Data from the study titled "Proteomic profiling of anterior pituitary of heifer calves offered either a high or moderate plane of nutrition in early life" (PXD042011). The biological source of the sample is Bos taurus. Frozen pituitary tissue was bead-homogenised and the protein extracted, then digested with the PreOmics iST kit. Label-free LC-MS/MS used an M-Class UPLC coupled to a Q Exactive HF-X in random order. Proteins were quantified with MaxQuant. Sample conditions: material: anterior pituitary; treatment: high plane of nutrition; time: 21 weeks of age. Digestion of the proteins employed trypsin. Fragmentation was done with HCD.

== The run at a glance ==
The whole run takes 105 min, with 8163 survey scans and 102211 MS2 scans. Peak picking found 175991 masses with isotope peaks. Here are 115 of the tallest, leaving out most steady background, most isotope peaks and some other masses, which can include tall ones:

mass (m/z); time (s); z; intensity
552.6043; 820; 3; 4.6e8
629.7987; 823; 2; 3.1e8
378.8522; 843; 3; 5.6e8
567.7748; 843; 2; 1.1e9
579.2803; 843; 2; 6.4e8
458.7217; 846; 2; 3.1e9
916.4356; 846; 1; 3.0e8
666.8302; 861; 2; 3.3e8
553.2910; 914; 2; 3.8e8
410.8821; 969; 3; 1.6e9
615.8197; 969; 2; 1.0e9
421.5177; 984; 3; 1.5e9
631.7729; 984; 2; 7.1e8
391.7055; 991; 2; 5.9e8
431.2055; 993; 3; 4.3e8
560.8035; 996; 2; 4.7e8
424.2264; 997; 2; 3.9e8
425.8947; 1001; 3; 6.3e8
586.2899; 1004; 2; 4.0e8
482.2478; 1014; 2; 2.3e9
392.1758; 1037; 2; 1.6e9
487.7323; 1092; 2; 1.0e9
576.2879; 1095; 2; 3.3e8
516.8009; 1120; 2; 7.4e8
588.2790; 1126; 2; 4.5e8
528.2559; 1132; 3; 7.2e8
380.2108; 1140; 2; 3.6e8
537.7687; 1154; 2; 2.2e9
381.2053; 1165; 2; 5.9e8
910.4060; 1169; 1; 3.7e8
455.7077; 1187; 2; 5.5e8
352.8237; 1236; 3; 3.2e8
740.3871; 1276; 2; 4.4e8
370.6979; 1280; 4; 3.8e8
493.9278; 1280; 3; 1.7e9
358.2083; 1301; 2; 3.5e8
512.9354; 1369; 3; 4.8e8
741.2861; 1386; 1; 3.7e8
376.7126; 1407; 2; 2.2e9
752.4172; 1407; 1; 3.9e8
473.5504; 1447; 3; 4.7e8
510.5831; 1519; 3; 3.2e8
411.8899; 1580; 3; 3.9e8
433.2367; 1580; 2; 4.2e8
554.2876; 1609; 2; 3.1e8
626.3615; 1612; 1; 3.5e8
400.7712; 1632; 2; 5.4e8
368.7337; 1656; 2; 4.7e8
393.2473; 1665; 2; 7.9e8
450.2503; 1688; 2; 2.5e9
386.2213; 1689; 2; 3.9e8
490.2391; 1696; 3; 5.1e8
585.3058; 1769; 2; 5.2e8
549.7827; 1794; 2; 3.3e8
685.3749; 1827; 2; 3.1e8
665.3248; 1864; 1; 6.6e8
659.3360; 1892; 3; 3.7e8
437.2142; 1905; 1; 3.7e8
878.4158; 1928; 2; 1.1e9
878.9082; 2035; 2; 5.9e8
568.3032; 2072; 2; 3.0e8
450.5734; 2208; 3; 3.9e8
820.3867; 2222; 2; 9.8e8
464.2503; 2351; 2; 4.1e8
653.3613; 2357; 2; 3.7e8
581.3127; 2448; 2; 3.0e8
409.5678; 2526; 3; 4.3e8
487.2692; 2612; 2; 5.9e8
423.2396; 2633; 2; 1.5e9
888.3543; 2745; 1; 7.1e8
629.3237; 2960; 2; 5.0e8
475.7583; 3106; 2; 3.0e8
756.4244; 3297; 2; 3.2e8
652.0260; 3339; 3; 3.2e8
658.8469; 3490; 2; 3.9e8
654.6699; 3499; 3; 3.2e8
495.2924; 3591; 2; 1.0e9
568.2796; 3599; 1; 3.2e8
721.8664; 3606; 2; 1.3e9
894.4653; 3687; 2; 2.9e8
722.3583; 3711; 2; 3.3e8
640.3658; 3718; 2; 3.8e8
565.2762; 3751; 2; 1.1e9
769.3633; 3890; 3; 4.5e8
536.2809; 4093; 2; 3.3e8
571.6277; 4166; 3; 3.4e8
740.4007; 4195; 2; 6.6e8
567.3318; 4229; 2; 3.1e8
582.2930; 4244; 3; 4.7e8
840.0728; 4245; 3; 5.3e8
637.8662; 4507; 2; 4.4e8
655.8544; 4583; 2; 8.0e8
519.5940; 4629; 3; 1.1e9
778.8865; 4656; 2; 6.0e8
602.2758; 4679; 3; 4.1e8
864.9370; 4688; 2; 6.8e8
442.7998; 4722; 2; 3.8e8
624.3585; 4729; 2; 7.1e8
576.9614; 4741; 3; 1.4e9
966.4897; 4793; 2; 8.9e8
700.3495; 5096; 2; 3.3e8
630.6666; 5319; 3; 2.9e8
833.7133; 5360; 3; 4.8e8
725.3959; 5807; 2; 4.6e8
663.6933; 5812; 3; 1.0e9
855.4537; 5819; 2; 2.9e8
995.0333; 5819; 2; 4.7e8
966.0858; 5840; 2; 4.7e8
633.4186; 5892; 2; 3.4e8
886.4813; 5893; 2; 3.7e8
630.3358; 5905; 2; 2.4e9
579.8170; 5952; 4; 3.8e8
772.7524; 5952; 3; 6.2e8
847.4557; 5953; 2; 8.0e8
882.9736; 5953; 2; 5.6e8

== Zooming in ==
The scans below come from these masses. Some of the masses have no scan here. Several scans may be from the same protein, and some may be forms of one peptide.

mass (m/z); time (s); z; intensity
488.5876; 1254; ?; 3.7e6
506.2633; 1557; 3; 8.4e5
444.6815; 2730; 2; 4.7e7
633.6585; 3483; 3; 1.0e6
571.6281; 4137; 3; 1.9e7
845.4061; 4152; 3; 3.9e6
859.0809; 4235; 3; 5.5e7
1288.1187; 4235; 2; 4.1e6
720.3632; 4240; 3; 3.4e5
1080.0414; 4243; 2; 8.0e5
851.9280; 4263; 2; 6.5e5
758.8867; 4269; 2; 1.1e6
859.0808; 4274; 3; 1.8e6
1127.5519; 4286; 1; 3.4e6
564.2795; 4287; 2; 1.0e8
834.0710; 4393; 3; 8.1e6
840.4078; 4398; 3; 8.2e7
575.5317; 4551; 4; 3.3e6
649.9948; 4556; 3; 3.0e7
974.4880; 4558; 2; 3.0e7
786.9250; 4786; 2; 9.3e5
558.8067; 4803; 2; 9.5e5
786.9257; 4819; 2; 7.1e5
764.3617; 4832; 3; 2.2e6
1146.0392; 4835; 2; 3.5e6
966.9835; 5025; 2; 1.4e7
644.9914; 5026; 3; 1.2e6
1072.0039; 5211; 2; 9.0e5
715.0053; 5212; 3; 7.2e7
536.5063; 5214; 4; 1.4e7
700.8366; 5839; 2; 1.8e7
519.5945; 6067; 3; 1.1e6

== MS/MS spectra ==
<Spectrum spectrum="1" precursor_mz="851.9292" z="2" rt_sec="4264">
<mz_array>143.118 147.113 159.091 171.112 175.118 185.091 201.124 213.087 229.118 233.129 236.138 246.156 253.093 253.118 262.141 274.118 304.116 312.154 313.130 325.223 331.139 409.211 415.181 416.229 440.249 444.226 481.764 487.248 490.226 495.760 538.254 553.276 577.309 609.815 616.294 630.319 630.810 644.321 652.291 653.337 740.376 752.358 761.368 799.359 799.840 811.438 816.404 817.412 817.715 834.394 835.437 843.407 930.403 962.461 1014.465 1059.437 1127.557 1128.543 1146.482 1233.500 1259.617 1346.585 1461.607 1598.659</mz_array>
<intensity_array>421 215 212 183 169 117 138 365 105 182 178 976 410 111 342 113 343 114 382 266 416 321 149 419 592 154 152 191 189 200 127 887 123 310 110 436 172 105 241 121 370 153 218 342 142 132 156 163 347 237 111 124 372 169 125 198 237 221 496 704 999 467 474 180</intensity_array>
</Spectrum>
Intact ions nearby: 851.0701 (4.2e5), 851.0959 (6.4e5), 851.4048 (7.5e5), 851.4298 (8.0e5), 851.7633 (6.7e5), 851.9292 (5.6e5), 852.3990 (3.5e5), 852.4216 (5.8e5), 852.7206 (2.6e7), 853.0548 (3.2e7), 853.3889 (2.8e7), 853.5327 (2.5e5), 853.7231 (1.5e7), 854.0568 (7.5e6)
Peak identities:
  175.118 y1
  246.156 y2
  490.226 y4
  834.394 y7
  962.461 y8
  1259.617 y11
  630.319 y11++
  274.118 b2
  331.139 b3
  444.226 b4
  313.130 b3-H2O
  416.229 a4
  843.407 p-NH3++
  159.091 Imm-W
Match: WSGLPSLQTKDEDAR [90%]
From: Prolactin (PRL, P01239)

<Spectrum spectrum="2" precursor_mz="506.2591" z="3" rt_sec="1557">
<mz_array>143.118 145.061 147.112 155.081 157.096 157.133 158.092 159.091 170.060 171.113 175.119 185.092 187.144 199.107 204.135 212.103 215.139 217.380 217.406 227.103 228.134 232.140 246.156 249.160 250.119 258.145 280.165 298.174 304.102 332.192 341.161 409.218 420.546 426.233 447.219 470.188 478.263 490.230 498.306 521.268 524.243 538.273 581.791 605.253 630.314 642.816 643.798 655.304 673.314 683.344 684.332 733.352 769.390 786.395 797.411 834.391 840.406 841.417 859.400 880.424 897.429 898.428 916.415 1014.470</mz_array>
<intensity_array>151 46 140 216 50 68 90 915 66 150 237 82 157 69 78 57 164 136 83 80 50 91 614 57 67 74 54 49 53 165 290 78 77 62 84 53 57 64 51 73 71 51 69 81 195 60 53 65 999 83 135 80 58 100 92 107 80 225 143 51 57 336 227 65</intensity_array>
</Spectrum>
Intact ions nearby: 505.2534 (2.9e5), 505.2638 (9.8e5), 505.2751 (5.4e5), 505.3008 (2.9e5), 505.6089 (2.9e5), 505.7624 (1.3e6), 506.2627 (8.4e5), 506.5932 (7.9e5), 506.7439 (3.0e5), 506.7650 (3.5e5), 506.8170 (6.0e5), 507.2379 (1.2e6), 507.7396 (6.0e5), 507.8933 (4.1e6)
Relative to scan 1, this peptide measures about 186.09 Da lighter. Recurring here: scan 1's y1, y2, y4, y7 and y11++. Shifted by that mass: that scan's b4 to 258.145 (b3 here).
Peak identities:
  175.119 y1
  246.156 y2
  490.230 y4
  605.253 y5
  733.352 y6
  834.391 y7
  538.273 y9++
  581.791 y10++
  630.314 y11++
  420.546 y11+++
  145.061 b2
  258.145 b3
  158.092 y1-NH3
Match: SGLPSLQTKDEDAR [99%]
From: Prolactin (PRL, P01239)

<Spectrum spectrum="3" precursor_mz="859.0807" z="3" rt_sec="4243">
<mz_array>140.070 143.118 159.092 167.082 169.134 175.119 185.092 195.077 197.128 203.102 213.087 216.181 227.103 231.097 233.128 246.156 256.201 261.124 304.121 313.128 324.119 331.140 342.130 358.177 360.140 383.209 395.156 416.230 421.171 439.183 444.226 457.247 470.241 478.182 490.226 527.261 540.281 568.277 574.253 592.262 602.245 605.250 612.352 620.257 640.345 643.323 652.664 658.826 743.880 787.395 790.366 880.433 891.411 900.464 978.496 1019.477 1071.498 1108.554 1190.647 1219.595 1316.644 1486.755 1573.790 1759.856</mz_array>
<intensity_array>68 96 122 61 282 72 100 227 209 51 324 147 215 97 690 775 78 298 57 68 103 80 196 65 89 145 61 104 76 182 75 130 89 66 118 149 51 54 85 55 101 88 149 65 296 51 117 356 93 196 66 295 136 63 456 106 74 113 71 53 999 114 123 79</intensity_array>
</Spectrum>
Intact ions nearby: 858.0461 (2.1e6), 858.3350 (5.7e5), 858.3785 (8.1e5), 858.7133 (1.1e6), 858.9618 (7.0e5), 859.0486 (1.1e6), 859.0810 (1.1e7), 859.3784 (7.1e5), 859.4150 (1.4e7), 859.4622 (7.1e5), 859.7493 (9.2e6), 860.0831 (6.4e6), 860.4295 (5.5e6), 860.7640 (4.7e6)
Against scan 1, this peptide measures about 872.38 Da heavier. Shared peaks include scan 1's y1, y2 and y4.
Peak identities:
  175.119 y1
  246.156 y2
  490.226 y4
  605.250 y5
  790.366 y6
  891.411 y7
  1019.477 y8
  1219.595 y10
  1316.644 y11
  658.826 y11++
  1486.755 y13
  743.880 y13++
  1573.790 y14
  787.395 y14++
  1759.856 y15
  880.433 y15++
  978.496 y17++
  1108.554 y19++
  231.097 b2
  360.140 b3
  620.257 b5
  213.087 b2-H2O
  342.130 b3-H2O
  439.183 b4-H2O
  602.245 b5-H2O
  203.102 a2
  592.262 a5
  167.082 internal PS-H2O
  169.134 internal PV-CO
  185.092 internal PS
  197.128 internal PV
  227.103 internal EP
  233.128 internal PY-CO
  261.124 internal PY
  313.128 internal WSG-H2O
  331.140 internal WSG
  358.177 internal PYP
  383.209 internal PVW
  444.226 internal WSGL
  457.247 internal PYPV
  470.241 internal PVWS
  527.261 internal PVWSG
  640.345 internal PVWSGL
  643.323 internal PYPVW
  159.092 Imm-W
Match: ETEPYPVWSGLPSLQTK(cam)DEDAR [90%]
From: Prolactin (PRL, P01239)

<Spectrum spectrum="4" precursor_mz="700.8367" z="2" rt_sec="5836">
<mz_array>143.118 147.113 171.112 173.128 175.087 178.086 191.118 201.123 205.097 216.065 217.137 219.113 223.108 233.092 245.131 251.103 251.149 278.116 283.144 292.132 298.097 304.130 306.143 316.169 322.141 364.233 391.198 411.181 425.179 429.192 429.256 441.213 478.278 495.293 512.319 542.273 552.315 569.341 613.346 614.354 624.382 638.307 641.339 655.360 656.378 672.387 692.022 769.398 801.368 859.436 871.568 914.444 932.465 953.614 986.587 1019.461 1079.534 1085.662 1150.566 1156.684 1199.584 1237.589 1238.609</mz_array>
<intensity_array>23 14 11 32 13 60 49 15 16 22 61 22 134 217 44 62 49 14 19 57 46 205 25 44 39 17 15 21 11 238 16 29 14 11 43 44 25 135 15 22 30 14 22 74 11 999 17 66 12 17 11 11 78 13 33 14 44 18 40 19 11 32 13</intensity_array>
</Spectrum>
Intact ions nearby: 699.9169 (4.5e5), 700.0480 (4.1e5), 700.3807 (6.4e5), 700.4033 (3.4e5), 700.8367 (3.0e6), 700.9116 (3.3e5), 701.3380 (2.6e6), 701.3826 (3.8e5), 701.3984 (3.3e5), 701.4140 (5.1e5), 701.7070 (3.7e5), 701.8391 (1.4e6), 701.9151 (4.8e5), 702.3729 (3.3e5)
Peak identities:
  292.132 y2
  429.192 y3
  542.273 y4
  655.360 y5
  769.398 y6
  932.465 y7
  1079.534 y8
  1150.566 y9
  251.103 b2
  322.141 b3
  411.181 y3-H2O
  233.092 b2-H2O
  304.130 b3-H2O
  223.108 a2
  306.143 internal SAF
  364.233 internal LLH
  391.198 internal YNL
  425.179 internal FYN
  478.278 internal NLLH
Match: YSAFYNLLHC(cam)L [99%]
From: Prolactin (PRL, P01239)

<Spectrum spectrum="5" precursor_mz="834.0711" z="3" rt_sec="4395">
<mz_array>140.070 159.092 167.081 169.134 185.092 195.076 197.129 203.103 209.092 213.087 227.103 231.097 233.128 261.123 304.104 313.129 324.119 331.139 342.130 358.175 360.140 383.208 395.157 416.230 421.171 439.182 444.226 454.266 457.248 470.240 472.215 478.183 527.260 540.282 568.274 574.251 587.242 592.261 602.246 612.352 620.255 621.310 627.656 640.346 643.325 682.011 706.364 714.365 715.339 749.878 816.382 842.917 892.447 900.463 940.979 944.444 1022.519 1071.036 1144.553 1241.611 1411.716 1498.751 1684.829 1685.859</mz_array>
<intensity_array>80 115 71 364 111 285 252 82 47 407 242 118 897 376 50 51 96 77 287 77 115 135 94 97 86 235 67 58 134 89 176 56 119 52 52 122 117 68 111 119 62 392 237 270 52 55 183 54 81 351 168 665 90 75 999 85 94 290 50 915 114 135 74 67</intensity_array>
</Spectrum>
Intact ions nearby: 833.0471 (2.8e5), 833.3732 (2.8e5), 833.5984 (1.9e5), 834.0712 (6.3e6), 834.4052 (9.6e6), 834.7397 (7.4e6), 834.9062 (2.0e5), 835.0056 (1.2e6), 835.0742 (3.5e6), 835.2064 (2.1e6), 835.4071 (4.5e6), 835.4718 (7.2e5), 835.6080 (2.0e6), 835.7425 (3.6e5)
Compared with scan 3, the neutral mass is about 75.03 Da lighter. Shared peaks include scan 3's b2, b3 and b5. Moved by the same mass, divided by the ion's charge: scan 3's y6 to 715.339, y8 to 944.444, y10 to 1144.553, y11 to 1241.611, y11++ to 621.310.
Peak identities:
  472.215 y4
  587.242 y5
  715.339 y6
  358.175 y6++
  944.444 y8
  1144.553 y10
  1241.611 y11
  621.310 y11++
  1411.716 y13
  706.364 y13++
  1498.751 y14
  749.878 y14++
  842.917 y15++
  892.447 y16++
  940.979 y17++
  1022.519 y18++
  1071.036 y19++
  714.365 y19+++
  231.097 b2
  360.140 b3
  620.255 b5
  816.382 b7
  1684.829 b15
  213.087 b2-H2O
  342.130 b3-H2O
  439.182 b4-H2O
  602.246 b5-H2O
  203.103 a2
  592.261 a5
  167.081 internal PS-H2O
  169.134 internal PV-CO
  185.092 internal PS
  197.129 internal PV
  209.092 internal EP-H2O
  227.103 internal EP
  233.128 internal PY-CO
  261.123 internal PY
  313.129 internal WSG-H2O
  331.139 internal WSG
  383.208 internal PVW
  444.226 internal WSGL
  457.248 internal PYPV
  470.240 internal PVWS
  527.260 internal PVWSG
  640.346 internal PVWSGL
  643.325 internal PYPVW
  159.092 Imm-W
Match: ETEPYPVWSGLPSLQTKDED(-h2o)AR [55%] or ETEPYPVWSGLPSLQTKDE(-h2o)DAR [30%] or ETEPYPVWSGLPSLQTKD(-h2o)EDAR [5%]
From: Prolactin (PRL, P01239)

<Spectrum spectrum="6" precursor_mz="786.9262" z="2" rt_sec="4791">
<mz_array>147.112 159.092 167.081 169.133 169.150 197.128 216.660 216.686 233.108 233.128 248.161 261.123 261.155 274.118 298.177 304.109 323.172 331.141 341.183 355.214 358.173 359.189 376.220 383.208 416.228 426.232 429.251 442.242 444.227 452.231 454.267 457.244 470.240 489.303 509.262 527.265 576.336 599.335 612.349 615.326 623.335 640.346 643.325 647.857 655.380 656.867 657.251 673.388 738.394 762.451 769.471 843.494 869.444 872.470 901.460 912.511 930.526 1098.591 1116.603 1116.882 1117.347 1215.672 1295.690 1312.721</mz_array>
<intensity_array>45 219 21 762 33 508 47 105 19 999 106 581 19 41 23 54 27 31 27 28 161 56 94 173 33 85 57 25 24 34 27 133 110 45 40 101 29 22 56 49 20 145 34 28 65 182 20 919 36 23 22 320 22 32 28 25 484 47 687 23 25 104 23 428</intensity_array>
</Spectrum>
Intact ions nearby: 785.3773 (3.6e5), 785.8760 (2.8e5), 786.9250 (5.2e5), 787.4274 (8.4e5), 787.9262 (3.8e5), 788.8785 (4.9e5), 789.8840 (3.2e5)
Peak identities:
  147.112 y1
  248.161 y2
  376.220 y3
  489.303 y4
  576.336 y5
  673.388 y6
  843.494 y8
  930.526 y9
  1116.603 y10
  1215.672 y11
  1312.721 y12
  656.867 y12++
  738.394 y13++
  261.123 b2
  358.173 b3
  457.244 b4
  643.325 b5
  359.189 y3-NH3
  655.380 y6-H2O
  912.511 y9-H2O
  1098.591 y10-H2O
  599.335 y11-H2O++
  1295.690 y12-NH3
  647.857 y12-H2O++
  233.128 a2
  429.251 a4
  615.326 a5
  169.133 internal PV-CO
  197.128 internal PV
  274.118 internal WS
  298.177 internal LPS
  331.141 internal WSG
  383.208 internal PVW
  426.232 internal PSLQ
  444.227 internal WSGL
  470.240 internal PVWS
  527.265 internal PVWSG
  640.346 internal PVWSGL
  159.092 Imm-W
Match: PYPVWSGLPSLQTK [99%]
From: Prolactin (PRL, P01239)

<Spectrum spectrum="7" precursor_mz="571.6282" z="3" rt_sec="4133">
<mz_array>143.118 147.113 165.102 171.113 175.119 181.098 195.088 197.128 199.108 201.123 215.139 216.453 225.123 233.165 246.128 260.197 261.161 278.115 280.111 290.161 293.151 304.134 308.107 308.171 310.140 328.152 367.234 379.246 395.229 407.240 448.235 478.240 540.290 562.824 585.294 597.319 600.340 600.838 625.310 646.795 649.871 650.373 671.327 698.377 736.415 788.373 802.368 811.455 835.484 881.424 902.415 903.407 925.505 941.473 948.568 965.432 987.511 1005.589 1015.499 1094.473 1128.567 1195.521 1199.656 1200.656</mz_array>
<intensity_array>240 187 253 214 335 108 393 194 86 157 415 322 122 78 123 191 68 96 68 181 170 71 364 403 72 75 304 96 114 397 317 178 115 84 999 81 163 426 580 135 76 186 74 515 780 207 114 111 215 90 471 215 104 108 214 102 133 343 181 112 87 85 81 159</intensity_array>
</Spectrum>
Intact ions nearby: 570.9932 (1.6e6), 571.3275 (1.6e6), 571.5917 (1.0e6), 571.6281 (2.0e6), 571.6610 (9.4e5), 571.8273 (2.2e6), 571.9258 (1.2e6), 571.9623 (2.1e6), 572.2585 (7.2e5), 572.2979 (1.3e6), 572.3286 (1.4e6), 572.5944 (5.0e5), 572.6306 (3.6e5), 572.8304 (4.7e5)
Peak identities:
  175.119 y1
  448.235 y3
  585.294 y4
  293.151 y4++
  698.377 y5
  811.455 y6
  925.505 y7
  478.240 b4
  625.310 b5
  788.373 b6
  902.415 b7
  1015.499 b8
  597.319 a5
  987.511 a8
Match: RYSAFYNLLHC(cam)LR [99%]
From: Prolactin (PRL, P01239)

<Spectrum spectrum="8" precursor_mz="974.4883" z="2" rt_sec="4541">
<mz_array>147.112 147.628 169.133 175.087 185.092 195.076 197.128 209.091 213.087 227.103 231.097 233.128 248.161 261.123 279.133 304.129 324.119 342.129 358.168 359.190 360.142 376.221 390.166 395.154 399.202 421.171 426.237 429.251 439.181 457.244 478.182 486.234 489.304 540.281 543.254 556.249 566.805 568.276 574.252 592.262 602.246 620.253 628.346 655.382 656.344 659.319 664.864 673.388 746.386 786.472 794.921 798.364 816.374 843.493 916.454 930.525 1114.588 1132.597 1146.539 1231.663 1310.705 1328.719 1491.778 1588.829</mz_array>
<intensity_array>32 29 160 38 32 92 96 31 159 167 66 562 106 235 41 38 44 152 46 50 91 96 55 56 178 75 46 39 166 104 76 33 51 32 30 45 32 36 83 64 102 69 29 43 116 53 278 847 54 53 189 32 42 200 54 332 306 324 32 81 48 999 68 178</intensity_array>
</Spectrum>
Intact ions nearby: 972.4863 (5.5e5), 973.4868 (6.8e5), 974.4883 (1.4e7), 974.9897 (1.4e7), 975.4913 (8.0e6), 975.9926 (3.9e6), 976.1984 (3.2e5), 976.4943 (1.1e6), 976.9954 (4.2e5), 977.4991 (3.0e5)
Against scan 6, this peptide measures about 375.12 Da heavier. The peaks in common include scan 6's y1, y2, y3, y4, y6, y8 and y9.
Peak identities:
  147.112 y1
  248.161 y2
  376.221 y3
  489.304 y4
  673.388 y6
  786.472 y7
  843.493 y8
  930.525 y9
  1132.597 y10
  566.805 y10++
  1231.663 y11
  1328.719 y12
  664.864 y12++
  1491.778 y13
  1588.829 y14
  794.921 y14++
  231.097 b2
  360.142 b3
  620.253 b5
  816.374 b7
  359.190 y3-NH3
  655.382 y6-H2O
  1114.588 y10-H2O
  1310.705 y12-H2O
  656.344 y12-NH3++
  213.087 b2-H2O
  342.129 b3-H2O
  439.181 b4-H2O
  602.246 b5-H2O
  798.364 b7-H2O
  592.262 a5
  169.133 internal PV-CO
  185.092 internal PS
  197.128 internal PV
  209.091 internal EP-H2O
  227.103 internal EP
  233.128 internal PY-CO
  261.123 internal PY
  390.166 internal EPY
  399.202 internal PVW(ox)
  426.237 internal PSLQ
  457.244 internal PYPV
  486.234 internal PVW(ox)S
  543.254 internal PVW(ox)SG
  659.319 internal PYPVW(ox)
Match: ETEPYPVW(ox)SGLPSLQTK [90%]
From: Prolactin (PRL, P01239)

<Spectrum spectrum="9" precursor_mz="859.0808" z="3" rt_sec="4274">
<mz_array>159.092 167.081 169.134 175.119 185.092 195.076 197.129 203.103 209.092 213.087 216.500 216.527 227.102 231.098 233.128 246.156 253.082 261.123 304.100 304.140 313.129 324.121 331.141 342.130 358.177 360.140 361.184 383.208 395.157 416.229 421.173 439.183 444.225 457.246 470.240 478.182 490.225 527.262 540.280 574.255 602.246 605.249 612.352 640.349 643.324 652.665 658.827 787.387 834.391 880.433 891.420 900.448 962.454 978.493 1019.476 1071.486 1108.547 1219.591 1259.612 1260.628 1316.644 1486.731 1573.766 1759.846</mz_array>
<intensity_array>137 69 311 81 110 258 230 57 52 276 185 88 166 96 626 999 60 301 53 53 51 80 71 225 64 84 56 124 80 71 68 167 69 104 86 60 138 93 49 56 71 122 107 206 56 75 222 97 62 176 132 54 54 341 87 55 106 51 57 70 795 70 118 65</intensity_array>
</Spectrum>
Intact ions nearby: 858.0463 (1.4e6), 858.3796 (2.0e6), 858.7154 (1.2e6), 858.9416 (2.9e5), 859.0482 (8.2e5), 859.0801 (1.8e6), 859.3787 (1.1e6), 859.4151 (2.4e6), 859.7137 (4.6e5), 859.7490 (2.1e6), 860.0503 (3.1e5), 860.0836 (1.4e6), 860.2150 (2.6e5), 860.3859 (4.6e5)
Same precursor as scan 3. Recurring here: scan 3's y11++, y13, y14, y14++, y15, y15++, y17++ and y19++.
Peak identities:
  175.119 y1
  246.156 y2
  361.184 y3
  490.225 y4
  605.249 y5
  891.420 y7
  1019.476 y8
  1219.591 y10
  1316.644 y11
  658.827 y11++
  1486.731 y13
  1573.766 y14
  787.387 y14++
  1759.846 y15
  880.433 y15++
  978.493 y17++
  1108.547 y19++
  231.098 b2
  360.140 b3
  1259.612 b11
  213.087 b2-H2O
  342.130 b3-H2O
  439.183 b4-H2O
  602.246 b5-H2O
  1071.486 b9-H2O
  203.103 a2
  167.081 internal PS-H2O
  169.134 internal PV-CO
  185.092 internal PS
  197.129 internal PV
  209.092 internal EP-H2O
  227.102 internal EP
  233.128 internal PY-CO
  261.123 internal PY
  313.129 internal WSG-H2O
  331.141 internal WSG
  358.177 internal PYP
  383.208 internal PVW
  444.225 internal WSGL
  457.246 internal PYPV
  470.240 internal PVWS
  527.262 internal PVWSG
  640.349 internal PVWSGL
  643.324 internal PYPVW
  159.092 Imm-W
Match: ETEPYPVWSGLPSLQTK(cam)DEDAR [70%]
From: Prolactin (PRL, P01239), if the peptide is right

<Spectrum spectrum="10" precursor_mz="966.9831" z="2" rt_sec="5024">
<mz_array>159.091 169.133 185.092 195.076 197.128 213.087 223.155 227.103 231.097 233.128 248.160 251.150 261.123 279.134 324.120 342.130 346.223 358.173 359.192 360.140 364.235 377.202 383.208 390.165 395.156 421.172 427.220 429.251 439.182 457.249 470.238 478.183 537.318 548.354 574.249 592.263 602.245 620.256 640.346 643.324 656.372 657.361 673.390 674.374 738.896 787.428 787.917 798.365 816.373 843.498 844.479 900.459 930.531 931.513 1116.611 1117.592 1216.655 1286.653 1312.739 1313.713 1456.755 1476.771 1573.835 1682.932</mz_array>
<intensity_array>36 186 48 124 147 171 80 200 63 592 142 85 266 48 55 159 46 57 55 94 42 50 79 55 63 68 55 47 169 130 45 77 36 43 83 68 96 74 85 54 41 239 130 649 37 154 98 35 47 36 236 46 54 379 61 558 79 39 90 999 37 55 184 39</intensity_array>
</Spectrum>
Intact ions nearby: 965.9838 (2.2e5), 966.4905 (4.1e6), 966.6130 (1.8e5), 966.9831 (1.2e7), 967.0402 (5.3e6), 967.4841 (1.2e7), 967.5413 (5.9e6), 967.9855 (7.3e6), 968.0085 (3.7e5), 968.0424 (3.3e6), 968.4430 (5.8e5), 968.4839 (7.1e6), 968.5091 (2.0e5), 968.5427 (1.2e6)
Compared with scan 8, this peptide measures about 15.01 Da lighter. The peaks in common include scan 8's b2, b3, b5, b7 and y2. Shifted by that mass, divided by the ion's charge: scan 8's y10 to 1117.592, y11 to 1216.655, y12 to 1313.713, y12++ to 657.361, y13 to 1476.771.
Peak identities:
  248.160 y2
  377.202 y3
  674.374 y6
  844.479 y8
  931.513 y9
  1117.592 y10
  1216.655 y11
  1313.713 y12
  657.361 y12++
  1476.771 y13
  738.896 y13++
  1573.835 y14
  787.428 y14++
  231.097 b2
  360.140 b3
  620.256 b5
  816.373 b7
  359.192 y3-H2O
  656.372 y6-H2O
  457.249 y9-H2O++
  213.087 b2-H2O
  342.130 b3-H2O
  439.182 b4-H2O
  602.245 b5-H2O
  798.365 b7-H2O
  592.263 a5
  169.133 internal PV-CO
  185.092 internal PS
  197.128 internal PV
  227.103 internal EP
  233.128 internal PY-CO
  261.123 internal PY
  383.208 internal PVW
  390.165 internal EPY
  427.220 internal PSLQ(deam)
  470.238 internal PVWS
  640.346 internal PVWSGL
  643.324 internal PYPVW
  159.091 Imm-W
Match: ETEPYPVWSGLPSLQ(deam)TK [99%]
From: Prolactin (PRL, P01239)

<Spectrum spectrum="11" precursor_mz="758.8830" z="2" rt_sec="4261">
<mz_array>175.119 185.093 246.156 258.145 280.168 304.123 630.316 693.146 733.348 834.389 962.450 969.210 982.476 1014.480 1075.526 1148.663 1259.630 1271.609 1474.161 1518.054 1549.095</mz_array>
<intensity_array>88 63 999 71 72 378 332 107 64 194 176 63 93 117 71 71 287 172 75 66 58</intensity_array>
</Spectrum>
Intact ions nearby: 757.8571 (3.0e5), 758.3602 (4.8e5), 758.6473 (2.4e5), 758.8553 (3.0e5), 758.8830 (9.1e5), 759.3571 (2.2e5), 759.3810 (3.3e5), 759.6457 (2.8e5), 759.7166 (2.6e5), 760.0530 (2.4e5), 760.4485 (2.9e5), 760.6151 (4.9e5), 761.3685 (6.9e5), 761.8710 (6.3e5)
The same neutral mass as scan 2, in a different charge state, but 45 min later. Recurring here: scan 2's b3, y1, y2, y6, y7 and y11++.
Peak identities:
  175.119 y1
  246.156 y2
  733.348 y6
  834.389 y7
  962.450 y8
  1075.526 y9
  1259.630 y11
  630.316 y11++
  258.145 b3
  1271.609 b12
  185.093 internal PS
Match: SGLPSLQTKDEDAR [99%]
From: Prolactin (PRL, P01239)

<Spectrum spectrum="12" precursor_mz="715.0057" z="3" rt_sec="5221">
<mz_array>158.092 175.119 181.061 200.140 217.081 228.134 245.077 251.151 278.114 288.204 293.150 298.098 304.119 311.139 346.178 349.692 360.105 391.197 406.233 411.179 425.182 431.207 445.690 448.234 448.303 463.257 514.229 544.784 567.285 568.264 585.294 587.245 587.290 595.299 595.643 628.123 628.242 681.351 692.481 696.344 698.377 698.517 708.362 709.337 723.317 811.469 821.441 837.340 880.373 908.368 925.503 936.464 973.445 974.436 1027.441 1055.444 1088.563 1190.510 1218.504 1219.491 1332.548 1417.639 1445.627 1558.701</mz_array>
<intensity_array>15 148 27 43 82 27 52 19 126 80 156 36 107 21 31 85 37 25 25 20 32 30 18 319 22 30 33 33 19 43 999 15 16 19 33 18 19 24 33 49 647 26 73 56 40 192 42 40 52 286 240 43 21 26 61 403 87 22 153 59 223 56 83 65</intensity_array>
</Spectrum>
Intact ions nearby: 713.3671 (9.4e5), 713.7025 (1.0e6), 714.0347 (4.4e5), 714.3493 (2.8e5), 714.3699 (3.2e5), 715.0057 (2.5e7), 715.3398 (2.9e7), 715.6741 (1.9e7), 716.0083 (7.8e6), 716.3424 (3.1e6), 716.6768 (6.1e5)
Relative to scan 7, the neutral mass is about 430.13 Da heavier. Recurring here: that scan's y1, y3, y4, y4++, y5, y6 and y7. Shifted by that mass: that scan's b4 to 908.368 (b8 here), b5 to 1055.444 (b9 here), b6 to 1218.504 (b10 here), b7 to 1332.548 (b11 here), b8 to 1445.627 (b12 here).
Peak identities:
  175.119 y1
  288.204 y2
  448.234 y3
  585.294 y4
  293.150 y4++
  698.377 y5
  349.692 y5++
  811.469 y6
  406.233 y6++
  925.503 y7
  463.257 y7++
  1088.563 y8
  544.784 y8++
  245.077 b2
  360.105 b3
  587.245 b5
  837.340 b7
  908.368 b8
  1055.444 b9
  1218.504 b10
  1332.548 b11
  1445.627 b12
  723.317 b12++
  1558.701 b13
  158.092 y1-NH3
  431.207 y3-NH3
  567.285 y4-H2O
  568.264 y4-NH3
  681.351 y5-NH3
  445.690 b8-H2O++
  217.081 a2
  1190.510 a10
  1417.639 a12
  709.337 p-NH3+++
  200.140 internal NL-CO
  228.134 internal NL
  251.151 internal LH
  278.114 internal YN
  298.098 internal HC(cam)
  311.139 internal FY
  391.197 internal YNL
  411.179 internal LHC(cam)
  425.182 internal FYN
Match: DEDARYSAFYNLLHC(cam)LR [99%]
From: Prolactin (PRL, P01239)

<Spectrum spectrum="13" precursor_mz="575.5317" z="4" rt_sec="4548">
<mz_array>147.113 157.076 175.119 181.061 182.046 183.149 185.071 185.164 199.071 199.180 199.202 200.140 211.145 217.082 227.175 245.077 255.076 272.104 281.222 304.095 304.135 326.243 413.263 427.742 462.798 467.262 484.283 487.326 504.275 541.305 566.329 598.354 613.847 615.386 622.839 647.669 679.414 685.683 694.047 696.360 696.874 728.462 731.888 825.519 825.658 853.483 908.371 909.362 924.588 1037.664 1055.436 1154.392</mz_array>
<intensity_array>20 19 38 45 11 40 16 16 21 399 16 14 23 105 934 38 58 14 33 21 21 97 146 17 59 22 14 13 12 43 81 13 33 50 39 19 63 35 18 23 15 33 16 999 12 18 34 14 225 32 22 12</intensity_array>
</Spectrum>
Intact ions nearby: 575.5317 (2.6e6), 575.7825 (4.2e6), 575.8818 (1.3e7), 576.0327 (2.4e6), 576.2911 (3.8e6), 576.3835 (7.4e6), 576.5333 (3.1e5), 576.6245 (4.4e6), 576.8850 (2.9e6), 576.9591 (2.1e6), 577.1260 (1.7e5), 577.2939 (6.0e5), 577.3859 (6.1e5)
Against scan 12, the neutral mass is about 156.10 Da heavier. Shared peaks include that scan's b2, b8, b9 and y1. Moved by the same mass, divided by the ion's charge: scan 12's y5++ to 427.742 (y6++ here), y6++ to 484.283 (y7++ here), y7++ to 541.305 (y8++ here), y8++ to 622.839 (y9++ here).
Peak identities:
  175.119 y1
  427.742 y6++
  484.283 y7++
  541.305 y8++
  622.839 y9++
  731.888 y11++
  685.683 y16+++
  245.077 b2
  908.371 b8
  1055.436 b9
  217.082 a2
Match: DEDARYSAFYNLLHC(cam)LRR [90%]
From: Prolactin (PRL, P01239)

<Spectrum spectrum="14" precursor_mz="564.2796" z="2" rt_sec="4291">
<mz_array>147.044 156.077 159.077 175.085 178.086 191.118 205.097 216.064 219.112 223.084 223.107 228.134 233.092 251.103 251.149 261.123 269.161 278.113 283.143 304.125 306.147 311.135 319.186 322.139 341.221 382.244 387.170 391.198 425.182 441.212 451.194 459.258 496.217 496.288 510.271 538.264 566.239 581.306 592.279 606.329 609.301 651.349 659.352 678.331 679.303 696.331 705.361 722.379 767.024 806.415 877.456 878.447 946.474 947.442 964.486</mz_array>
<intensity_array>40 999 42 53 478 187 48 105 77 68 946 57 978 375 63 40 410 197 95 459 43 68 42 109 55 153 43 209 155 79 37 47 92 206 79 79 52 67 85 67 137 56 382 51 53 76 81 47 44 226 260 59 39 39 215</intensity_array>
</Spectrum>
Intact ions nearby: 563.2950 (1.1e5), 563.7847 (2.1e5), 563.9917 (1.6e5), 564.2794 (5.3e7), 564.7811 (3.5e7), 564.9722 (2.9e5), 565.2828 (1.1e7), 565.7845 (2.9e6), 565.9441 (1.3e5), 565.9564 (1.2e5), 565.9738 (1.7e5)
Compared with scan 4, the neutral mass is about 273.11 Da lighter. Shared peaks include that scan's b2 and b3. Shifted by that mass: that scan's y3 to 156.077 (y1 here), y4 to 269.161 (y2 here), y5 to 382.244 (y3 here), y6 to 496.288 (y4 here), y7 to 659.352 (y5 here).
Peak identities:
  156.077 y1
  269.161 y2
  382.244 y3
  496.288 y4
  659.352 y5
  806.415 y6
  877.456 y7
  964.486 y8
  251.103 b2
  322.139 b3
  251.149 y2-H2O
  946.474 y8-H2O
  233.092 b2-H2O
  304.125 b3-H2O
  451.194 b4-H2O
  223.107 a2
  159.077 internal SA
  191.118 internal AF-CO
  219.112 internal AF
  228.134 internal NL
  278.113 internal YN
  306.147 internal SAF
  341.221 internal NLL
  391.198 internal YNL
  425.182 internal FYN
  496.217 internal AFYN
  538.264 internal FYNL
Match: YSAFYNLLH [99%]
From: Prolactin (PRL, P01239)

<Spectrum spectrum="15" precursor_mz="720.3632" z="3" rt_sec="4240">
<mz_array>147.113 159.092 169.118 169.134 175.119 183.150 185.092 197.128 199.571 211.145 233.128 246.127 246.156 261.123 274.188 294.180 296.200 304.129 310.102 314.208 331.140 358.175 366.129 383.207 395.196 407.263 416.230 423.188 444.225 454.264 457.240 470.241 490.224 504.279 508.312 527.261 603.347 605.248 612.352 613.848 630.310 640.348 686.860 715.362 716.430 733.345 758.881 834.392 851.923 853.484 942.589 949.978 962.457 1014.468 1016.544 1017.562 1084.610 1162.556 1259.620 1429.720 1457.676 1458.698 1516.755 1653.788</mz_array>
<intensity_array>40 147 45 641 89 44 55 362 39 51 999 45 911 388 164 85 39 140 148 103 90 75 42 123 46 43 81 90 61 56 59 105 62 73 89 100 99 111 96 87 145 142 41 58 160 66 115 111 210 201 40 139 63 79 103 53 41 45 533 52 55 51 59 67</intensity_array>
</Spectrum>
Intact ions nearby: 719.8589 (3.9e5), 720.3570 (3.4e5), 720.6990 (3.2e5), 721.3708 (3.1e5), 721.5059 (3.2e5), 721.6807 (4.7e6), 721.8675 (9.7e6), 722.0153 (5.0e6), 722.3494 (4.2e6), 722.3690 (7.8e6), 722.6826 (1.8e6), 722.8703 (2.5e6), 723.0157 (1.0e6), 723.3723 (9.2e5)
Relative to scan 3, this peptide measures about 416.15 Da lighter. The peaks in common include scan 3's y1, y2, y4 and y5.
Peak identities:
  175.119 y1
  246.156 y2
  490.224 y4
  605.248 y5
  733.345 y6
  834.392 y7
  962.457 y8
  1162.556 y10
  1259.620 y11
  630.310 y11++
  686.860 y12++
  1429.720 y13
  715.362 y13++
  1516.755 y14
  758.881 y14++
  851.923 y15++
  949.978 y17++
  261.123 b2
  358.175 b3
  457.240 b4
  233.128 a2
  169.134 internal PV-CO
  183.150 internal LP-CO
  185.092 internal PS
  197.128 internal PV
  211.145 internal LP
  331.140 internal WSG
  383.207 internal PVW
  444.225 internal WSGL
  470.241 internal PVWS
  527.261 internal PVWSG
  640.348 internal PVWSGL
  159.092 Imm-W
Match: PYPVWSGLPSLQTKDEDAR [99%]
From: Prolactin (PRL, P01239)

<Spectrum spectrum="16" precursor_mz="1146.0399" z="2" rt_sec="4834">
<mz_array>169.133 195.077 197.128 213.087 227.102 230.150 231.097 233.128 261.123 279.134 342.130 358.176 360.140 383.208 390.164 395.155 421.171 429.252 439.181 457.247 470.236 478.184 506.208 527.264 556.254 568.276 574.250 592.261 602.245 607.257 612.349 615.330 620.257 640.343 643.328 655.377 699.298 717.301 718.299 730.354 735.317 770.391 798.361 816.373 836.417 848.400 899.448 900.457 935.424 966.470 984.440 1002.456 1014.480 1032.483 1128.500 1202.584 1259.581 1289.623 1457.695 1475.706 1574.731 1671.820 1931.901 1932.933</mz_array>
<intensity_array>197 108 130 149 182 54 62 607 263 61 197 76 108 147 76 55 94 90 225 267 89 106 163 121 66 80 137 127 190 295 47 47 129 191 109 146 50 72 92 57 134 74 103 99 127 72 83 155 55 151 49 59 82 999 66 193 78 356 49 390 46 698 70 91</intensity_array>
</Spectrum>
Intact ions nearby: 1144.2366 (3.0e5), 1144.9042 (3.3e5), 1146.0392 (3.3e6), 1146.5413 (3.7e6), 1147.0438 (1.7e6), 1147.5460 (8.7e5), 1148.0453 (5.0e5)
Compared with scan 3, this peptide measures about 284.16 Da lighter. Shared peaks include that scan's b2, b3 and b5. Shifted by that mass: scan 3's y6 to 506.208 (y4 here), y7 to 607.257 (y5 here), y8 to 735.317 (y6 here), y10 to 935.424 (y8 here), y11 to 1032.483 (y9 here).
Peak identities:
  506.208 y4
  607.257 y5
  735.317 y6
  848.400 y7
  935.424 y8
  1032.483 y9
  1202.584 y11
  1289.623 y12
  1475.706 y13
  1671.820 y15
  836.417 y15++
  966.470 y17++
  231.097 b2
  360.140 b3
  620.257 b5
  717.301 b6
  816.373 b7
  1002.456 b8
  1259.581 b11
  718.299 y6-NH3
  1014.480 y9-H2O
  1457.695 y13-H2O
  213.087 b2-H2O
  342.130 b3-H2O
  439.181 b4-H2O
  602.245 b5-H2O
  699.298 b6-H2O
  798.361 b7-H2O
  984.440 b8-H2O
  1128.500 b10-H2O
  592.261 a5
  169.133 internal PV-CO
  197.128 internal PV
  227.102 internal EP
  230.150 internal TK
  233.128 internal PY-CO
  261.123 internal PY
  358.176 internal PYP
  383.208 internal PVW
  390.164 internal EPY
  457.247 internal PYPV
  470.236 internal PVWS
  527.264 internal PVWSG
  640.343 internal PVWSGL
  643.328 internal PYPVW
  655.377 internal PSLQTK
  730.354 internal PYPVWS
Match: ETEPYPVWSGLPSLQTKDED [99%]
From: Prolactin (PRL, P01239)

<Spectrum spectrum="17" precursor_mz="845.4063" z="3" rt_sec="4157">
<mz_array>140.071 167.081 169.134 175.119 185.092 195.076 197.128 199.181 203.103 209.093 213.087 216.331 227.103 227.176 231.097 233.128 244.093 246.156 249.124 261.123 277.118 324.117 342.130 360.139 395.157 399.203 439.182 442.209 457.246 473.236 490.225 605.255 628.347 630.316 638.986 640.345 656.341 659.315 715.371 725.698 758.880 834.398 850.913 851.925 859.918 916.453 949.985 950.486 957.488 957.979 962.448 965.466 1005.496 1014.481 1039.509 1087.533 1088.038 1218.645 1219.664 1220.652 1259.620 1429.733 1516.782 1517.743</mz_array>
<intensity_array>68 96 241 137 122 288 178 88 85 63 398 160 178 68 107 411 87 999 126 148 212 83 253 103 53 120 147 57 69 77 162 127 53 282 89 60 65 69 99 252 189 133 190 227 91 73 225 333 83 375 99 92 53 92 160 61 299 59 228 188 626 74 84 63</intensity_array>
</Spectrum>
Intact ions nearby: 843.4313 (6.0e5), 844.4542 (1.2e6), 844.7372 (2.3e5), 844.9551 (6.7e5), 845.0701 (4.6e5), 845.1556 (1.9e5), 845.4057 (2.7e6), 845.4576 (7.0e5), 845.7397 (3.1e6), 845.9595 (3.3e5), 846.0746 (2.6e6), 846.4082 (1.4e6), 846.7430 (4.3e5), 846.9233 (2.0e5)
Peak identities:
  175.119 y1
  246.156 y2
  490.225 y4
  605.255 y5
  834.398 y7
  962.448 y8
  1259.620 y11
  630.316 y11++
  1429.733 y13
  715.371 y13++
  1516.782 y14
  758.880 y14++
  851.925 y15++
  957.979 y17++
  1039.509 y18++
  1088.038 y19++
  725.698 y19+++
  231.097 b2
  360.139 b3
  965.466 b17++
  1087.533 b19++
  213.087 b2-H2O
  342.130 b3-H2O
  439.182 b4-H2O
  1014.481 b18-NH3++
  203.103 a2
  167.081 internal PS-H2O
  185.092 internal PS
  209.093 internal EP-H2O
  227.103 internal EP
  233.128 internal PY-CO
  249.124 internal YP(ox)-CO
  261.123 internal PY
  277.118 internal YP(ox)
  399.203 internal P(ox)VW
  473.236 internal PYP(ox)V
  656.341 internal P(ox)VWSGL
  659.315 internal PYP(ox)VW
Match: ETEPYP(ox)VWSGLPSLQTKDEDAR [45%] or ETEPYPVW(ox)SGLPSLQTKDEDAR [25%]
From: Prolactin (PRL, P01239), if the peptide is right

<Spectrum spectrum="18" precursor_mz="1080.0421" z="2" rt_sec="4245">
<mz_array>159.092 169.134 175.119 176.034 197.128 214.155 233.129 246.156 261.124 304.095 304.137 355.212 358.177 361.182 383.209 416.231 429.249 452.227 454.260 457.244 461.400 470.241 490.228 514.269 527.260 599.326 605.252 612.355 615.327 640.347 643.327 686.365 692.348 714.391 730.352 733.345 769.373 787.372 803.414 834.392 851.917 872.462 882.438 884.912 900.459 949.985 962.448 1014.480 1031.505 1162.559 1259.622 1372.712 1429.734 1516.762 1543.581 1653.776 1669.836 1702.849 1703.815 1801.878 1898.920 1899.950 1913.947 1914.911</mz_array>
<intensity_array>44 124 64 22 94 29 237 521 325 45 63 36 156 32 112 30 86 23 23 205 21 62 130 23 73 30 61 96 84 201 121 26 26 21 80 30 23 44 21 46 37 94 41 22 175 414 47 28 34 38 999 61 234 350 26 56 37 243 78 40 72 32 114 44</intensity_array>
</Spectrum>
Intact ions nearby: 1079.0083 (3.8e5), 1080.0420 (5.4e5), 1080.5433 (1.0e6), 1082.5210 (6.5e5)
Same neutral mass as scan 15, in a different charge state and at about the same time. Shared peaks include that scan's y7, y8, y10, y11, y13, y14, y15++ and y17++.
Peak identities:
  175.119 y1
  246.156 y2
  361.182 y3
  490.228 y4
  605.252 y5
  733.345 y6
  834.392 y7
  962.448 y8
  1162.559 y10
  1259.622 y11
  1372.712 y12
  1429.734 y13
  1516.762 y14
  1702.849 y15
  851.917 y15++
  1801.878 y16
  949.985 y17++
  1031.505 y18++
  261.124 b2
  358.177 b3
  457.244 b4
  643.327 b5
  730.352 b6
  787.372 b7
  900.459 b8
  1669.836 b15
  1913.947 b17
  769.373 b7-H2O
  882.438 b8-H2O
  233.129 a2
  429.249 a4
  615.327 a5
  872.462 a8
  169.134 internal PV-CO
  197.128 internal PV
  383.209 internal PVW
  470.241 internal PVWS
  527.260 internal PVWSG
  640.347 internal PVWSGL
  159.092 Imm-W
Match: PYPVWSGLPSLQTKDEDAR [99%]
From: Prolactin (PRL, P01239)

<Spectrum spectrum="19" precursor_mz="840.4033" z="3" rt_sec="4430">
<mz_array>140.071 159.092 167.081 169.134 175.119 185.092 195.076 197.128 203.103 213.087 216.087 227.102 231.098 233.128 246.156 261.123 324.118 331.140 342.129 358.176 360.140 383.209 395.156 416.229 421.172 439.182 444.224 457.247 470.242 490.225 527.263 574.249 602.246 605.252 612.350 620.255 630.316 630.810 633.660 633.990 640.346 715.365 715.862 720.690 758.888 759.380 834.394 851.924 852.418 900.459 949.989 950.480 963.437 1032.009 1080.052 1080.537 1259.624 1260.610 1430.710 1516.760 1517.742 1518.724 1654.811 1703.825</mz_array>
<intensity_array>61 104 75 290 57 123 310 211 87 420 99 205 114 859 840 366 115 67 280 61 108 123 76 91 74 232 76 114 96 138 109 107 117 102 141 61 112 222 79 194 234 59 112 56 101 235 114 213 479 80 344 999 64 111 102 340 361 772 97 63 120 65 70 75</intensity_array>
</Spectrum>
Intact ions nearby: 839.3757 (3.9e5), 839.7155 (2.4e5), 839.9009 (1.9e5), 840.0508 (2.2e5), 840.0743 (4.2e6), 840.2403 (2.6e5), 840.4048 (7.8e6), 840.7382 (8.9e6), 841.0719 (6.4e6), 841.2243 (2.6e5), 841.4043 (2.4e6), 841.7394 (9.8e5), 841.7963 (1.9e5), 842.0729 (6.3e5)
Compared with scan 3, this peptide measures about 56.03 Da lighter. Shared peaks include that scan's b2, b3, b5, y1, y2, y4 and y5. Shifted by that mass, divided by the ion's charge: scan 3's y8 to 963.437, y11 to 1260.610, y11++ to 630.810, y13 to 1430.710, y13++ to 715.862.
Peak identities:
  175.119 y1
  246.156 y2
  490.225 y4
  605.252 y5
  834.394 y7
  963.437 y8
  1260.610 y11
  630.810 y11++
  1430.710 y13
  715.862 y13++
  1517.742 y14
  759.380 y14++
  1703.825 y15
  852.418 y15++
  950.480 y17++
  1032.009 y18++
  1080.537 y19++
  720.690 y19+++
  231.098 b2
  360.140 b3
  620.255 b5
  358.176 y6-H2O++
  213.087 b2-H2O
  342.129 b3-H2O
  439.182 b4-H2O
  602.246 b5-H2O
  203.103 a2
  167.081 internal PS-H2O
  169.134 internal PV-CO
  185.092 internal PS
  197.128 internal PV
  227.102 internal EP
  233.128 internal PY-CO
  261.123 internal PY
  331.140 internal WSG
  383.209 internal PVW
  444.224 internal WSGL
  457.247 internal PYPV
  470.242 internal PVWS
  527.263 internal PVWSG
  640.346 internal PVWSGL
  159.092 Imm-W
Match: ETEPYPVWSGLPSLQ(deam)TKDEDAR [99%]
From: Prolactin (PRL, P01239)

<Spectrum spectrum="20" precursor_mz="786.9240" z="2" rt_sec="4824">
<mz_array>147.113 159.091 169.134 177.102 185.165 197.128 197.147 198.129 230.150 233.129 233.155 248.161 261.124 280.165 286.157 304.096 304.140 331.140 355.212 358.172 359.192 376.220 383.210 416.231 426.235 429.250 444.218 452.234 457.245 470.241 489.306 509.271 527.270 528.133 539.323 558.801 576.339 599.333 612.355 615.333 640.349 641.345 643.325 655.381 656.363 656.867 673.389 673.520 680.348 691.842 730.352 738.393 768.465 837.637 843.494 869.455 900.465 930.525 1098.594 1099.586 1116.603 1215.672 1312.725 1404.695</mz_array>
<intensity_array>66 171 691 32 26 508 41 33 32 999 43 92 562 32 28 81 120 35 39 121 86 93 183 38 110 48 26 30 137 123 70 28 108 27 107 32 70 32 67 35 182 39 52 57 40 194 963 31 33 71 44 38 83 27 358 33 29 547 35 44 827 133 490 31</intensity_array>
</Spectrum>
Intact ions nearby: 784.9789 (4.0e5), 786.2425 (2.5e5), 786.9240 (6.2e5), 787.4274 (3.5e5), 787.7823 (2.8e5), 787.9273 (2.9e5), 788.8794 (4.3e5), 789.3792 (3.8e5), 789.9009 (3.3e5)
The same precursor as scan 6. Shared peaks include that scan's y6, y8, y9, y10, y11, y12, y12++ and y13++.
Peak identities:
  147.113 y1
  248.161 y2
  376.220 y3
  489.306 y4
  576.339 y5
  673.389 y6
  843.494 y8
  930.525 y9
  1116.603 y10
  558.801 y10++
  1215.672 y11
  1312.725 y12
  656.867 y12++
  738.393 y13++
  261.124 b2
  358.172 b3
  457.245 b4
  643.325 b5
  730.352 b6
  900.465 b8
  230.150 y2-H2O
  359.192 y3-NH3
  655.381 y6-H2O
  656.363 y6-NH3
  768.465 y7-H2O
  1098.594 y10-H2O
  1099.586 y10-NH3
  599.333 y11-H2O++
  233.129 a2
  429.250 a4
  615.333 a5
  169.134 internal PV-CO
  197.128 internal PV
  286.157 internal VW
  331.140 internal WSG
  383.210 internal PVW
  426.235 internal PSLQ
  470.241 internal PVWS
  640.349 internal PVWSGL
  159.091 Imm-W
Match: PYPVWSGLPSLQTK [99%]
From: Prolactin (PRL, P01239)

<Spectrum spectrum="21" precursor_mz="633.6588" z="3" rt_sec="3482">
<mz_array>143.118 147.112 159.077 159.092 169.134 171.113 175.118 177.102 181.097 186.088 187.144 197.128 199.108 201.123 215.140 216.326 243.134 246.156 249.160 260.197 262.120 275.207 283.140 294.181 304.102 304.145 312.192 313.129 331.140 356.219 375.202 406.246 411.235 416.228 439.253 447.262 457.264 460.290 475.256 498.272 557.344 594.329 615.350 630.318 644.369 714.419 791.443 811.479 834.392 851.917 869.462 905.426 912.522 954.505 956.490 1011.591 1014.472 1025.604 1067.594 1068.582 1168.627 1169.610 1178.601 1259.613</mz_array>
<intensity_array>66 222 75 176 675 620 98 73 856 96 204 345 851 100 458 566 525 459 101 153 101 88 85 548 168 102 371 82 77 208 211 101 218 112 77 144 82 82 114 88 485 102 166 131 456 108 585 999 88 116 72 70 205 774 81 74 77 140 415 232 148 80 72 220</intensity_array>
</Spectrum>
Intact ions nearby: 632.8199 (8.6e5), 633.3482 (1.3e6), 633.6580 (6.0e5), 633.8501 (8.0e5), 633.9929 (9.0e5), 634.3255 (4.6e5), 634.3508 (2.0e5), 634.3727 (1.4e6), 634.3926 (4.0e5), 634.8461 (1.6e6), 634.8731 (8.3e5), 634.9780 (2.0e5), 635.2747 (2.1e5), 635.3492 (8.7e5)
Peak identities:
  175.118 y1
  246.156 y2
  181.097 y3++
  834.392 y7
  1259.613 y11
  630.318 y11++
  851.917 y15++
  197.128 b2
  169.134 a2
  313.129 internal WSG-H2O
  331.140 internal WSG
  159.092 Imm-W
Match: PVWSGLPSLQTKDEDAR [40%]
From: Prolactin (PRL, P01239), if the peptide is right

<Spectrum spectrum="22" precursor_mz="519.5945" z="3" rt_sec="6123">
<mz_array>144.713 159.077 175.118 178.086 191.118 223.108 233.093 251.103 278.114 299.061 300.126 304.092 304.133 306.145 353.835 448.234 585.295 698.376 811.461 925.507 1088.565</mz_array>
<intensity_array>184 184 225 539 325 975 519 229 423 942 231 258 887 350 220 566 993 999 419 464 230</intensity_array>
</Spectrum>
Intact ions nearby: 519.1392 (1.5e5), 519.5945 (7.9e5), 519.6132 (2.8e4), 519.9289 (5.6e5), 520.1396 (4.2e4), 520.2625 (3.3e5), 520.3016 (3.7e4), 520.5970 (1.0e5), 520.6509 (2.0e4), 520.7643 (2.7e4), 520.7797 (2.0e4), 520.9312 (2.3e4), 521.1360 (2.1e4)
Compared with scan 7, this peptide measures about 156.10 Da lighter. The peaks in common include that scan's y1, y3, y4, y5, y6 and y7.
Peak identities:
  175.118 y1
  448.234 y3
  585.295 y4
  698.376 y5
  811.461 y6
  925.507 y7
  1088.565 y8
  251.103 b2
  233.093 b2-H2O
  304.133 b3-H2O
  223.108 a2
  159.077 internal SA
  278.114 internal YN
  306.145 internal SAF
Match: YSAFYNLLHC(cam)LR [99%]
From: Prolactin (PRL, P01239)

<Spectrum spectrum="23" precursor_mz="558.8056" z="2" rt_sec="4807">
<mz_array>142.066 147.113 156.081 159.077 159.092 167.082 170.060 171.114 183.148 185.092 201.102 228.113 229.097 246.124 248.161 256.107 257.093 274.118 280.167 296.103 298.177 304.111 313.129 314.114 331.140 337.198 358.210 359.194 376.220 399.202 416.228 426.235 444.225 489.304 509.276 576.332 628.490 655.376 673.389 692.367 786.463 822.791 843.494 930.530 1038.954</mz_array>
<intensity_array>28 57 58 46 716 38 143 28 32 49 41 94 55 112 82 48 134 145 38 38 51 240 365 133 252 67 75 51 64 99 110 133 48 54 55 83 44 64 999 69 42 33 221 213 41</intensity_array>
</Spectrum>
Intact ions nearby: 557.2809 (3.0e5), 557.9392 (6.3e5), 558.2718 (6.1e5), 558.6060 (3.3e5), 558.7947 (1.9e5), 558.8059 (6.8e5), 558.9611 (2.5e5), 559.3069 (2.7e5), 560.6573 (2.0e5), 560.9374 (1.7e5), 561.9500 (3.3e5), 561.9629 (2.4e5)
Against scan 20, this peptide measures about 456.24 Da lighter. Shared peaks include scan 20's y1, y2, y3, y4, y5, y6, y8 and y9. Shifted by that mass: that scan's b6 to 274.118 (b2 here), b8 to 444.225 (b4 here).
Peak identities:
  147.113 y1
  248.161 y2
  376.220 y3
  489.304 y4
  576.332 y5
  673.389 y6
  337.198 y6++
  843.494 y8
  930.530 y9
  274.118 b2
  331.140 b3
  444.225 b4
  358.210 y3-H2O
  359.194 y3-NH3
  655.376 y6-H2O
  256.107 b2-H2O
  313.129 b3-H2O
  246.124 a2
  416.228 a4
  167.082 internal PS-H2O
  171.114 internal GL
  185.092 internal PS
  280.167 internal LPS-H2O
  298.177 internal LPS
  426.235 internal PSLQ
  159.092 Imm-W
Match: WSGLPSLQTK [99%]
From: Prolactin (PRL, P01239)

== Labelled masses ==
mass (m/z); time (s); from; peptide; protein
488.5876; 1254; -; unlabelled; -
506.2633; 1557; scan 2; SGLPSLQTKDEDAR; PRL
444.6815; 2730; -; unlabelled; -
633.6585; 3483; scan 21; PVWSGLPSLQTKDEDAR (only a guess); PRL, if the peptide is right
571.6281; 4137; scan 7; RYSAFYNLLHC(cam)LR; PRL
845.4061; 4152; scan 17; ETEPYP(ox)VWSGLPSLQTKDEDAR (only a guess); PRL, if the peptide is right
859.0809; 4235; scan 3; ETEPYPVWSGLPSLQTK(cam)DEDAR; PRL
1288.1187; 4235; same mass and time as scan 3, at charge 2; ETEPYPVWSGLPSLQTK(cam)DEDAR; PRL
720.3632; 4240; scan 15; PYPVWSGLPSLQTKDEDAR; PRL
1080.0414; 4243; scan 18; PYPVWSGLPSLQTKDEDAR; PRL
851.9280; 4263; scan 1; WSGLPSLQTKDEDAR; PRL
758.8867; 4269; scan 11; SGLPSLQTKDEDAR; PRL
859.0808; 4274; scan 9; ETEPYPVWSGLPSLQTK(cam)DEDAR (uncertain); PRL, if the peptide is right
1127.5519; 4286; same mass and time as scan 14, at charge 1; YSAFYNLLH; PRL
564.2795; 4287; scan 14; YSAFYNLLH; PRL
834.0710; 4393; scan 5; ETEPYPVWSGLPSLQTKDED(-h2o)AR (site uncertain); PRL
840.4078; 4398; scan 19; ETEPYPVWSGLPSLQ(deam)TKDEDAR; PRL
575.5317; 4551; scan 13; DEDARYSAFYNLLHC(cam)LRR; PRL
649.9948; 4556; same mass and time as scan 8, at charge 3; ETEPYPVW(ox)SGLPSLQTK; PRL
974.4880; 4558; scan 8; ETEPYPVW(ox)SGLPSLQTK; PRL
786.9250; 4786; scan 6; PYPVWSGLPSLQTK; PRL
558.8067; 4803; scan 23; WSGLPSLQTK; PRL
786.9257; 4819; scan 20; PYPVWSGLPSLQTK; PRL
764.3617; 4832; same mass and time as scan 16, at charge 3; ETEPYPVWSGLPSLQTKDED; PRL
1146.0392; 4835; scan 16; ETEPYPVWSGLPSLQTKDED; PRL
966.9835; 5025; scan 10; ETEPYPVWSGLPSLQ(deam)TK; PRL
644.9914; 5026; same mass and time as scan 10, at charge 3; ETEPYPVWSGLPSLQ(deam)TK; PRL
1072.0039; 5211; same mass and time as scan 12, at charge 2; DEDARYSAFYNLLHC(cam)LR; PRL
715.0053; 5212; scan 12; DEDARYSAFYNLLHC(cam)LR; PRL
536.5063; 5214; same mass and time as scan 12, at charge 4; DEDARYSAFYNLLHC(cam)LR; PRL
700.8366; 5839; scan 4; YSAFYNLLHC(cam)L; PRL
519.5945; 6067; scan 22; YSAFYNLLHC(cam)LR; PRL

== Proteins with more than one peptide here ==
- Scans 1, 2, 3, 4, 5, 6, 7, 8, 10, 11, 12, 13, 14, 15, 16, 18, 19, 20, 22 and 23: 14 peptides of Prolactin (PRL, P01239). These scans cover residues 173-207 of its 229 residues. Scans 9, 17 and 21 may belong here too.